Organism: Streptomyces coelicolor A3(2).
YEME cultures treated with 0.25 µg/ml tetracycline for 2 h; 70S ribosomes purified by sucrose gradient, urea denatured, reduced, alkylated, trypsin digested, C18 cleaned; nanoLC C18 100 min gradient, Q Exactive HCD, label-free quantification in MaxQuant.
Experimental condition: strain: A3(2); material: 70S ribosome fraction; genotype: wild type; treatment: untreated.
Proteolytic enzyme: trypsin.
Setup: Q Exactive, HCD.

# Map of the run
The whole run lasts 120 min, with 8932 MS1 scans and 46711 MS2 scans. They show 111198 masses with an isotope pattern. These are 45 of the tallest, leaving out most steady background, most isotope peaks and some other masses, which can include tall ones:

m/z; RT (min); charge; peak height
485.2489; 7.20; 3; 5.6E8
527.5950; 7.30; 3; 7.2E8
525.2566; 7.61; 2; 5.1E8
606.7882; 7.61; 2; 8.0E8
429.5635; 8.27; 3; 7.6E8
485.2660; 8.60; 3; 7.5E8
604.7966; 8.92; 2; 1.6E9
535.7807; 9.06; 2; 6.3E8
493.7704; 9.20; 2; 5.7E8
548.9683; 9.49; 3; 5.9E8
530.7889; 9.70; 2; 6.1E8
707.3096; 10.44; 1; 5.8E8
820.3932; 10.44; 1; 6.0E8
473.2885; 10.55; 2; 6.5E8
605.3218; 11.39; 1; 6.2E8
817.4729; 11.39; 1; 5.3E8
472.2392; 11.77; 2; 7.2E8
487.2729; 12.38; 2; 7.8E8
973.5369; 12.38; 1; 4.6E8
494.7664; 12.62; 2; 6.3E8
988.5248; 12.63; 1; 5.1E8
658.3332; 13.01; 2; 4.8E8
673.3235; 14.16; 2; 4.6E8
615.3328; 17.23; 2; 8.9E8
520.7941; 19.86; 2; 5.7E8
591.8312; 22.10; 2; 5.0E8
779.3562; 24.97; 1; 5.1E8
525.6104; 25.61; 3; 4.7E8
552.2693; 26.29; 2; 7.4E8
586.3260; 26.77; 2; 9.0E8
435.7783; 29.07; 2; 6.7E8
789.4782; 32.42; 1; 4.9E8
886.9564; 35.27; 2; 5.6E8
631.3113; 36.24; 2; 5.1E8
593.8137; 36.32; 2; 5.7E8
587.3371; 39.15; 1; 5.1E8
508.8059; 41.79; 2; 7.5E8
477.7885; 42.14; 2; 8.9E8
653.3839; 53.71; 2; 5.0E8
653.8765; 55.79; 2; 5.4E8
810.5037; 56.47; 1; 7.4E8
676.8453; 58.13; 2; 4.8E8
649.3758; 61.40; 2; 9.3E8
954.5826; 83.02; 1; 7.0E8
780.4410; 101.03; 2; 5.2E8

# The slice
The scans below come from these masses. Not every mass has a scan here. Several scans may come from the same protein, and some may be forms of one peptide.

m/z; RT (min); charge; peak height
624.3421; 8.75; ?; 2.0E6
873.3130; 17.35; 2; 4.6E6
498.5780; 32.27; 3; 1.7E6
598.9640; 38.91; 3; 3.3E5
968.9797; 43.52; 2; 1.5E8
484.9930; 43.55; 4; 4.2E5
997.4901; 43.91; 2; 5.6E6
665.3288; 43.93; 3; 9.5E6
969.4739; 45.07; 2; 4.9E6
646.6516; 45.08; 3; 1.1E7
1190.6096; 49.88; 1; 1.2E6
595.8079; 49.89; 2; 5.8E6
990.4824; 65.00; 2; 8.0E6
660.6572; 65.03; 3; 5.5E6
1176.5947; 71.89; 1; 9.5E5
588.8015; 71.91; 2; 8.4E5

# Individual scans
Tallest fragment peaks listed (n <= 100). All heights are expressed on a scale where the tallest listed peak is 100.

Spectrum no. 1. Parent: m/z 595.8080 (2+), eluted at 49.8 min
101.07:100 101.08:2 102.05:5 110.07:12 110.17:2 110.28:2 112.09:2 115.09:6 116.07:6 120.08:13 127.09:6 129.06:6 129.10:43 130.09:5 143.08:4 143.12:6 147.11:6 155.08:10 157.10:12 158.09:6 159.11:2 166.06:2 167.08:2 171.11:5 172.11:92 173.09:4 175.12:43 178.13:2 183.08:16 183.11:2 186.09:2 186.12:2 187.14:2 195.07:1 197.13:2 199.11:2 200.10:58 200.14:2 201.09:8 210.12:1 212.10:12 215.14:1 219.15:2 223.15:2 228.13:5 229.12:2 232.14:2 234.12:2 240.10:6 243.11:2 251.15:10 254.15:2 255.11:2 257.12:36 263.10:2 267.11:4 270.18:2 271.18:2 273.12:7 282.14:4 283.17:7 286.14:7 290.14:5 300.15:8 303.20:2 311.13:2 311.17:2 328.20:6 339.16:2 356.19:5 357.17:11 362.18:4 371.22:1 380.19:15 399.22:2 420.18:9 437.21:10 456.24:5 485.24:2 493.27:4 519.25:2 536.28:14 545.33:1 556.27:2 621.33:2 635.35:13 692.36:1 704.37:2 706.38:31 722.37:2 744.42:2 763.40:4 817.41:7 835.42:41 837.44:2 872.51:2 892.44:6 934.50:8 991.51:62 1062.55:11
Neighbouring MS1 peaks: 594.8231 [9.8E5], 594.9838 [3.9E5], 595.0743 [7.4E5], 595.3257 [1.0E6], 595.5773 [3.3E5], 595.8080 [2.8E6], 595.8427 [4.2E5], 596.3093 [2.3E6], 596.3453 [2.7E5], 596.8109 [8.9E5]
Matches:
* (cam)-AAGVEAVVFDR (85%)
Marked peaks: 101.07 (a1); 102.05 (E immonium); 112.09 (R-NH3 immonium); 120.08 (F immonium); 129.06 (b1); 129.10 (internal GV-CO); 143.12 (internal AV-CO); 157.10 (internal GV); 158.09 (y1-NH3); 171.11 (internal AV); 172.11 (a2); 173.09 (internal EA-CO); 175.12 (y1); 183.08 (internal EA-H2O); 200.10 (b2); 201.09 (internal EA); 228.13 (internal AGV); 229.12 (internal VE); 257.12 (b3); 263.10 (internal FD); 270.18 (internal AVV); 273.12 (y2-NH3); 282.14 (internal VEA-H2O); 286.14 (internal GVE); 290.14 (y2); 300.15 (internal VEA); 328.20 (a4); 356.19 (b4); 357.17 (internal AGVE); 420.18 (y3-NH3); 437.21 (y3); 485.24 (b5); 519.25 (y4-NH3); 536.28 (y4); 556.27 (b6); 635.35 (y5); 706.38 (y6); 817.41 (y7-H2O); 835.42 (y7); 934.50 (y8); 991.51 (y9); 1062.55 (y10)

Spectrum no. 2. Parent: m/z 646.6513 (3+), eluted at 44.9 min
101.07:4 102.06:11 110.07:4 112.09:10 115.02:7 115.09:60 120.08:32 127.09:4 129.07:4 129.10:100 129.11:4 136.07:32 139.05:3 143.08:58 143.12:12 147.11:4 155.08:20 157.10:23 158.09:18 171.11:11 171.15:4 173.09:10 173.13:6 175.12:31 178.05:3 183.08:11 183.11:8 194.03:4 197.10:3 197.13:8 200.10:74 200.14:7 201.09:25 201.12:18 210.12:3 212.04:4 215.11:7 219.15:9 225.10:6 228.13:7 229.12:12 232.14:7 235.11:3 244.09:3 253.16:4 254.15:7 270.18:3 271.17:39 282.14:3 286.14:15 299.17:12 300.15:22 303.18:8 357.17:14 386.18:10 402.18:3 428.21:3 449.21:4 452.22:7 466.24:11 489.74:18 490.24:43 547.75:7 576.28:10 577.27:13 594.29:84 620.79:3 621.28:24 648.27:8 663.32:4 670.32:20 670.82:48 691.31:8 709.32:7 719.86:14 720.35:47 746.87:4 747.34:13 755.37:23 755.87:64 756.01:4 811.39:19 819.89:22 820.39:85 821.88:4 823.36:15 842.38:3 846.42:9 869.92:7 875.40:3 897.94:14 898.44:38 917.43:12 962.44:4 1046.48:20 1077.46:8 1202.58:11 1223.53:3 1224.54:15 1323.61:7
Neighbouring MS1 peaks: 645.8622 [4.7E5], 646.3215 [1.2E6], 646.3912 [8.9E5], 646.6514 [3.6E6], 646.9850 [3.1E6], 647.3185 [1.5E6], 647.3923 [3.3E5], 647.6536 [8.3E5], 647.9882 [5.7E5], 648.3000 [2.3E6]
Matches:
* AAGVEAVVFDRGGN(deam)QYAGR (99%)
Marked peaks: 101.07 (Q immonium); 102.06 (E immonium); 112.09 (R-NH3 immonium); 115.09 (a2); 120.08 (F immonium); 129.07 (internal AG); 129.10 (internal GV-CO); 136.07 (Y immonium); 143.08 (b2); 143.12 (internal AV-CO); 157.10 (internal GV); 158.09 (y1-NH3); 171.11 (internal AV); 173.09 (internal EA-CO); 175.12 (y1); 183.08 (internal EA-H2O); 200.10 (b3); 201.09 (internal EA); 201.12 (internal VE-CO); 215.11 (y2-NH3); 228.13 (internal AGV); 229.12 (internal VE); 232.14 (y2); 235.11 (internal YA); 244.09 (internal N(deam)Q); 270.18 (internal AVV); 271.17 (a4); 282.14 (internal VEA-H2O); 286.14 (internal GVE); 299.17 (b4); 300.15 (internal VEA); 303.18 (y3); 357.17 (internal AGVE); 386.18 (internal DRGG); 428.21 (b5); 449.21 (y4-NH3); 466.24 (y4); 490.24 (y9 2+); 547.75 (y10 2+); 577.27 (y5-NH3); 594.29 (y5); 621.28 (y11 2+); 670.82 (y12 2+); 709.32 (y6); 720.35 (y13 2+); 746.87 (y14-H2O 2+); 755.87 (y14 2+); 811.39 (y15-H2O 2+); 820.39 (y15 2+); 823.36 (y8); 869.92 (y16 2+); 898.44 (y17 2+); 962.44 (y9-NH3); 1077.46 (y10-NH3); 1224.54 (y11-NH3); 1323.61 (y12-NH3)

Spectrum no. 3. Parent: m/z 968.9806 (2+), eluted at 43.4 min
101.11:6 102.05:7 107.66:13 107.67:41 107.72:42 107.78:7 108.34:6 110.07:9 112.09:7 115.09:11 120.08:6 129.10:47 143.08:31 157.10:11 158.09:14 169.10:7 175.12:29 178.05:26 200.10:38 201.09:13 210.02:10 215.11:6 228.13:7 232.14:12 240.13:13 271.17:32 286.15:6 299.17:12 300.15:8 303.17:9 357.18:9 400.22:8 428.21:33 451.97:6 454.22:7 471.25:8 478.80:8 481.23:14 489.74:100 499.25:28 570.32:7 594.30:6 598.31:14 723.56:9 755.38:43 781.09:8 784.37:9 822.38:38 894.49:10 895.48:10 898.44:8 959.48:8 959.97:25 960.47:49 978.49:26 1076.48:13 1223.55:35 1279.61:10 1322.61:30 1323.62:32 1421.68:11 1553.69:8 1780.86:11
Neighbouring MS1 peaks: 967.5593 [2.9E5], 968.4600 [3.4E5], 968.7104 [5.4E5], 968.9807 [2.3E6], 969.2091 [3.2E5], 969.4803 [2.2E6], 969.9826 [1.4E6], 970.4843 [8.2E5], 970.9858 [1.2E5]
Against scan 2, this peptide measures about 0.99 Da lighter. Shared peaks include that scan's b2, b3, b4, b5, y1, y2 and y3. Shifted by that mass, divided by the ion's charge: that scan's y8 to 822.38, y9 2+ to 489.74, y14 2+ to 755.38.
Matches:
* AAGVEAVVFDRGGNQYAGR (99%)
Marked peaks: 102.05 (E immonium); 112.09 (R-NH3 immonium); 115.09 (a2); 120.08 (F immonium); 129.10 (internal GV-CO); 143.08 (b2); 157.10 (internal GV); 158.09 (y1-NH3); 175.12 (y1); 200.10 (b3); 201.09 (internal EA); 215.11 (y2-NH3); 228.13 (internal AGV); 232.14 (y2); 271.17 (a4); 286.15 (y3-NH3); 299.17 (b4); 300.15 (internal VEA); 303.17 (y3); 357.18 (internal AGVE); 400.22 (a5); 428.21 (b5); 489.74 (y9 2+); 499.25 (b6); 570.32 (a7); 598.31 (b7); 755.38 (y14 2+); 822.38 (y8); 959.48 (b10); 959.97 (parent-H2O 2+); 960.47 (parent-NH3 2+); 978.49 (y9); 1076.48 (y10-NH3); 1223.55 (y11-NH3); 1322.61 (y12-NH3); 1323.62 (y12-NH3 iso1); 1421.68 (y13-NH3)

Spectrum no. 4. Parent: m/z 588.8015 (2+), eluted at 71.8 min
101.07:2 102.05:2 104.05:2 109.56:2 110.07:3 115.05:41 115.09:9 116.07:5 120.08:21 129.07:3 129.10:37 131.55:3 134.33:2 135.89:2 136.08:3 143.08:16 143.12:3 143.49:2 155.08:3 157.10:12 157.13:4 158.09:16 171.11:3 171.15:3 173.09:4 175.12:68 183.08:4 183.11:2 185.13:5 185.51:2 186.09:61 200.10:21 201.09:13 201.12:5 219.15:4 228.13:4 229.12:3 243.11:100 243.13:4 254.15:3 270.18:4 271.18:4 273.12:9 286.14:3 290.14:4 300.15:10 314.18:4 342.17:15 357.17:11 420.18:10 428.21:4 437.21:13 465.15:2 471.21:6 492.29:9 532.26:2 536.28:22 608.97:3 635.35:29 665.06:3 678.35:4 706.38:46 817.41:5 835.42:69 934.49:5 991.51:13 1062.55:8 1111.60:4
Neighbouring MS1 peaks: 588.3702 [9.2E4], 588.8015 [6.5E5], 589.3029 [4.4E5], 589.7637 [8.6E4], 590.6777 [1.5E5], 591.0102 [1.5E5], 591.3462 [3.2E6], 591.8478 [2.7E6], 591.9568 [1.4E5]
Relative to scan 1, this peptide measures about 14.01 Da lighter. Shared peaks include scan 1's y3, y4, y5, y6, y7, y8, y9 and y10. Shifted by that mass: that scan's b1 to 115.05, b2 to 186.09, b3 to 243.11, b4 to 342.17, b5 to 471.21.
Matches:
* (carb)-AAGVEAVVFDR (90%)
Marked peaks: 101.07 (internal AG-CO); 102.05 (E immonium); 115.05 (b1); 120.08 (F immonium); 129.07 (internal AG); 129.10 (internal GV-CO); 143.12 (internal AV-CO); 157.10 (internal GV); 158.09 (a2); 171.11 (internal AV); 173.09 (internal EA-CO); 175.12 (y1); 183.08 (internal EA-H2O); 186.09 (b2); 201.09 (internal EA); 201.12 (internal VE-CO); 228.13 (internal AGV); 229.12 (internal VE); 243.11 (b3); 270.18 (internal AVV); 273.12 (y2-NH3); 286.14 (internal GVE); 290.14 (y2); 300.15 (internal VEA); 314.18 (a4); 342.17 (b4); 357.17 (internal AGVE); 420.18 (y3-NH3); 437.21 (y3); 471.21 (b5); 536.28 (y4); 635.35 (y5); 706.38 (y6); 817.41 (y7-H2O); 835.42 (y7); 934.49 (y8); 991.51 (y9); 1062.55 (y10)

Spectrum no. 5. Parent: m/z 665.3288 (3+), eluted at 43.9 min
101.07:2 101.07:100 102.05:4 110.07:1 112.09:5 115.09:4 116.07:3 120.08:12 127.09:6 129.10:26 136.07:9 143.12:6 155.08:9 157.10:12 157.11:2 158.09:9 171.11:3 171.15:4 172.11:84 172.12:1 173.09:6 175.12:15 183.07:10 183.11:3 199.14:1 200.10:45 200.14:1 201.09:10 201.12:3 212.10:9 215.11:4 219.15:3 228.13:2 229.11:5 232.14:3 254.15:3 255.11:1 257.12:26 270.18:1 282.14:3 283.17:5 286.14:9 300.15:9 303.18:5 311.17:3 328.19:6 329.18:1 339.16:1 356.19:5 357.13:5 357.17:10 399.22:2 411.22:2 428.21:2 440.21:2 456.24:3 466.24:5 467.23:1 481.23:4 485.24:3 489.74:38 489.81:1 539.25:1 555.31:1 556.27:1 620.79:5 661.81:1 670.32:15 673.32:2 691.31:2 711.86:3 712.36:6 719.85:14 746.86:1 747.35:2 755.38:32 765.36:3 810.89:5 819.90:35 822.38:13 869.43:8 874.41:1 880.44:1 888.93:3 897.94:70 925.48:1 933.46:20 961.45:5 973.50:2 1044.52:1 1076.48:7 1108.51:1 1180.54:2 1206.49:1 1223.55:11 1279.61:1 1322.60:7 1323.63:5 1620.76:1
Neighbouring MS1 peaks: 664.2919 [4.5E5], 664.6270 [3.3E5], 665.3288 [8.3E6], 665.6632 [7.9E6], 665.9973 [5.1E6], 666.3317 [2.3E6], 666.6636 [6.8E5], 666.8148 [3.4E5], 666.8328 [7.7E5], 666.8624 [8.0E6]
Relative to scan 3, this peptide measures about 57.02 Da heavier. The peaks in common include scan 3's y1, y2, y3, y8, y9 2+ and y14 2+. Shifted by that mass: scan 3's b2 to 200.10, b3 to 257.12, b4 to 356.19, b5 to 485.24, b6 to 556.27.
Matches:
* (cam)-AAGVEAVVFDRGGNQYAGR (85%)
Marked peaks: 101.07 (a1); 102.05 (E immonium); 112.09 (R-NH3 immonium); 120.08 (F immonium); 129.10 (internal GV-CO); 136.07 (Y immonium); 143.12 (internal AV-CO); 157.10 (internal GV); 157.11 (y1-H2O); 158.09 (y1-NH3); 171.11 (internal AV); 171.15 (internal VV-CO); 172.11 (a2); 173.09 (internal EA-CO); 175.12 (y1); 183.07 (internal EA-H2O); 199.14 (internal VV); 200.10 (b2); 201.09 (internal EA); 201.12 (internal VE-CO); 215.11 (y2-NH3); 228.13 (internal AGV); 229.11 (internal VE); 232.14 (y2); 257.12 (b3); 270.18 (internal AVV); 282.14 (internal VEA-H2O); 286.14 (internal GVE); 300.15 (internal VEA); 303.18 (y3); 328.19 (a4); 356.19 (b4); 357.17 (internal AGVE); 399.22 (internal VEAV); 466.24 (y4); 481.23 (y9-NH3 2+); 485.24 (b5); 489.74 (y9 2+); 556.27 (b6); 620.79 (y11 2+); 661.81 (y12-NH3 2+); 670.32 (y12 2+); 691.31 (y6-NH3); 719.85 (y13 2+); 746.86 (y14-NH3 2+); 755.38 (y14 2+); 765.36 (y7); 810.89 (y15-H2O 2+); 819.90 (y15 2+); 822.38 (y8); 869.43 (y16 2+); 888.93 (y17-H2O 2+); 897.94 (y17 2+); 933.46 (y18 2+); 961.45 (y9-NH3); 1076.48 (y10-NH3); 1223.55 (y11-NH3); 1322.60 (y12-NH3)

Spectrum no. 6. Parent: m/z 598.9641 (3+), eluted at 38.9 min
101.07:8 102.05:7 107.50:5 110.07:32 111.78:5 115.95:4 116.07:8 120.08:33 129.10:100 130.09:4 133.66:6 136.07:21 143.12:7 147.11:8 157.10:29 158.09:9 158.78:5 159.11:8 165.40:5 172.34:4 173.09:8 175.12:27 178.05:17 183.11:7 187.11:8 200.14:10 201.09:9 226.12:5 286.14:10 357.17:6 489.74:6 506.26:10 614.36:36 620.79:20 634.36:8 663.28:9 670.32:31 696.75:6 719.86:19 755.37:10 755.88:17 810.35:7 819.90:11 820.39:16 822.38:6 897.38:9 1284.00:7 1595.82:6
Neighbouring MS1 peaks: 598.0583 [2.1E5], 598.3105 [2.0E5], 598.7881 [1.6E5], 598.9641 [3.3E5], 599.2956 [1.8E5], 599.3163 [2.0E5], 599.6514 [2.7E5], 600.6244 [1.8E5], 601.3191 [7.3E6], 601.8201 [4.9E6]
Relative to scan 3, this peptide measures about 142.08 Da lighter. Shared peaks include that scan's y1, y8, y9 2+ and y14 2+. Moved by the same mass: that scan's b4 to 157.10 (b2 here), b5 to 286.14 (b3 here), b6 to 357.17 (b4 here).
Matches:
* GVEAVVFDRGGNQYAGR (99%)
Marked peaks: 101.07 (Q immonium); 102.05 (E immonium); 120.08 (F immonium); 129.10 (a2); 136.07 (Y immonium); 157.10 (b2); 158.09 (y1-NH3); 173.09 (internal EA-CO); 175.12 (y1); 201.09 (internal EA); 286.14 (b3); 357.17 (b4); 489.74 (y9 2+); 620.79 (y11 2+); 670.32 (y12 2+); 719.86 (y13 2+); 755.37 (y14 2+); 819.90 (y15 2+); 822.38 (y8)

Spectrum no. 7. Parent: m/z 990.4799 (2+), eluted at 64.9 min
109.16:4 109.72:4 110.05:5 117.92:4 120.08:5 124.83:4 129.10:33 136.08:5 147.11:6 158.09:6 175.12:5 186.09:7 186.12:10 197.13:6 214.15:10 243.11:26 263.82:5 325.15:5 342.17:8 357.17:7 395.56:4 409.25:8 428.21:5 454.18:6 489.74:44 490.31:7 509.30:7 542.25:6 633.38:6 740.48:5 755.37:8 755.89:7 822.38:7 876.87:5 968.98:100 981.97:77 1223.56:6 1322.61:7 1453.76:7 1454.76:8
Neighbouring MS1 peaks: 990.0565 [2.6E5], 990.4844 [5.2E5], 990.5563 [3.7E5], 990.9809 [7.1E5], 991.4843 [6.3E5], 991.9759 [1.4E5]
Matches:
* (carb)-AAGVEAVVFDRGGNQYAGR (35%)
Marked peaks: 120.08 (F immonium); 136.08 (Y immonium); 158.09 (a2); 175.12 (y1); 186.09 (b2); 243.11 (b3); 342.17 (b4); 357.17 (internal AGVE); 489.74 (y9 2+); 542.25 (b6); 755.37 (y14 2+); 822.38 (y8); 981.97 (parent-NH3 2+); 1223.56 (y11-NH3); 1322.61 (y12-NH3)

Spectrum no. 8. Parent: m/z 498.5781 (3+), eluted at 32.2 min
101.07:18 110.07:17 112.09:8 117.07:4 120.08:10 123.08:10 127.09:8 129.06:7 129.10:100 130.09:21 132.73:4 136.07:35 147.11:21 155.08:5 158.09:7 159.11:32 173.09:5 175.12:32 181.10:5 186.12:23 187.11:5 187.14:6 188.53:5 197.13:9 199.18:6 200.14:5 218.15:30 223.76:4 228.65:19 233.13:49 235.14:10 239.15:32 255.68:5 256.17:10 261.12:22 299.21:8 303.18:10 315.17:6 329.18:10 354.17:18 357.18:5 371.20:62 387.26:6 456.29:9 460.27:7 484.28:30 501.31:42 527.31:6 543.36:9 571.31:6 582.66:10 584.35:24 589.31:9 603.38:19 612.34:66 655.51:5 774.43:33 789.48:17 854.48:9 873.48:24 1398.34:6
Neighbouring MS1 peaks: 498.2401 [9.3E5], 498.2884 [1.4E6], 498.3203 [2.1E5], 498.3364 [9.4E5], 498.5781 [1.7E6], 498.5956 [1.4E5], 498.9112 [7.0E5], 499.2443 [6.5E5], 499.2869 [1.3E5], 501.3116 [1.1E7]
Matches: no confident match

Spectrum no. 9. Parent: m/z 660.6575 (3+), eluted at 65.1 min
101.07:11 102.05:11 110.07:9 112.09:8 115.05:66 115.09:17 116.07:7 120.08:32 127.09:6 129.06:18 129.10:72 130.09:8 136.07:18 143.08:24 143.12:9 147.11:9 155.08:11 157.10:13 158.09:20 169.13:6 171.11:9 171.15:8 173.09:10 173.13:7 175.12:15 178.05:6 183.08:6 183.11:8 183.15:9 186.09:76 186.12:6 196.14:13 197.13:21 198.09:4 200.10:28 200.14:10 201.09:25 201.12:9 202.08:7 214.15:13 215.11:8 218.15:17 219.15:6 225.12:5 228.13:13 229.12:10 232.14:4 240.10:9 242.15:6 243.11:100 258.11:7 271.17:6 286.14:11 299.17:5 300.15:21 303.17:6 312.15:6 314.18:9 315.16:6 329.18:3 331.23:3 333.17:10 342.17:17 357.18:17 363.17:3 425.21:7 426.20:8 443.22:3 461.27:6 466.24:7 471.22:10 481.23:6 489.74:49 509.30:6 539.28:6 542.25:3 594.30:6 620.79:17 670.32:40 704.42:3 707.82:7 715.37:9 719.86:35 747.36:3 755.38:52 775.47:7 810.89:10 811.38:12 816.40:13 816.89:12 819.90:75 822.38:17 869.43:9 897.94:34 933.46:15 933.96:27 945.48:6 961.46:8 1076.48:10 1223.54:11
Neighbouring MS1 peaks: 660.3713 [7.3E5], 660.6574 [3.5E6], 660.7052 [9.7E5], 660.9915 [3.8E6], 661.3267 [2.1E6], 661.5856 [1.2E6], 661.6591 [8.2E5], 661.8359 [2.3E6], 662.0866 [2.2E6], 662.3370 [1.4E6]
Against scan 5, the neutral mass is about 14.01 Da lighter. Shared peaks include scan 5's y11 2+, y12 2+, y13 2+, y14 2+, y15 2+, y16 2+, y17 2+ and y18 2+. Shifted by that mass: scan 5's b2 to 186.09, b3 to 243.11, b4 to 342.17, b5 to 471.22, b6 to 542.25.
Matches:
* (carb)-AAGVEAVVFDRGGNQYAGR (85%)
Marked peaks: 101.07 (Q immonium); 102.05 (E immonium); 112.09 (R-NH3 immonium); 115.05 (b1); 120.08 (F immonium); 129.06 (internal AG); 129.10 (internal GV-CO); 136.07 (Y immonium); 143.12 (internal AV-CO); 157.10 (internal GV); 158.09 (a2); 171.11 (internal AV); 173.09 (internal EA-CO); 175.12 (y1); 183.08 (internal EA-H2O); 186.09 (b2); 201.09 (internal EA); 201.12 (internal VE-CO); 215.11 (a3); 228.13 (internal AGV); 229.12 (internal VE); 232.14 (y2); 243.11 (b3); 286.14 (internal GVE); 300.15 (internal VEA); 303.17 (y3); 314.18 (a4); 342.17 (b4); 357.18 (internal AGVE); 363.17 (internal QYA); 443.22 (a5); 466.24 (y4); 471.22 (b5); 481.23 (y9-NH3 2+); 489.74 (y9 2+); 542.25 (b6); 594.30 (y5); 620.79 (y11 2+); 670.32 (y12 2+); 719.86 (y13 2+); 755.38 (y14 2+); 810.89 (y15-H2O 2+); 811.38 (y15-NH3 2+); 819.90 (y15 2+); 822.38 (y8); 869.43 (y16 2+); 897.94 (y17 2+); 933.46 (y18 2+); 933.96 (y18 2+ iso1); 961.46 (y9-NH3); 1076.48 (y10-NH3); 1223.54 (y11-NH3)

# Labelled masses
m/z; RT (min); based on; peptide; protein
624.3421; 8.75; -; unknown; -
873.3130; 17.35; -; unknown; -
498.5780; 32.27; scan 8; unknown; -
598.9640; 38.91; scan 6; GVEAVVFDRGGNQYAGR; rplR
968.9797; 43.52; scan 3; AAGVEAVVFDRGGNQYAGR; rplR
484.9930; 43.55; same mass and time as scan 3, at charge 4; AAGVEAVVFDRGGNQYAGR; rplR
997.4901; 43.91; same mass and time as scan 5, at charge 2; (cam)-AAGVEAVVFDRGGNQYAGR; rplR
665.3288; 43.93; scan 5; (cam)-AAGVEAVVFDRGGNQYAGR; rplR
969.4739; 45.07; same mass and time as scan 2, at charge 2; AAGVEAVVFDRGGN(deam)QYAGR; rplR
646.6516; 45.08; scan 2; AAGVEAVVFDRGGN(deam)QYAGR; rplR
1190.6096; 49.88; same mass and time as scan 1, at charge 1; (cam)-AAGVEAVVFDR; rplR
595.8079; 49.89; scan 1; (cam)-AAGVEAVVFDR; rplR
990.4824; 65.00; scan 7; (carb)-AAGVEAVVFDRGGNQYAGR (only a guess); rplR, if the peptide is right
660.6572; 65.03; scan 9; (carb)-AAGVEAVVFDRGGNQYAGR; rplR
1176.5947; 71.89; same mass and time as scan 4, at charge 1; (carb)-AAGVEAVVFDR; rplR
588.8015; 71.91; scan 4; (carb)-AAGVEAVVFDR; rplR

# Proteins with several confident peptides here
- Scans 1, 2, 3, 4, 5, 6 and 9: 3 peptides of Large ribosomal subunit protein uL18 (rplR, P46788). These scans cover residues 94-112 of its 127 residues. Scan 7 may belong here too.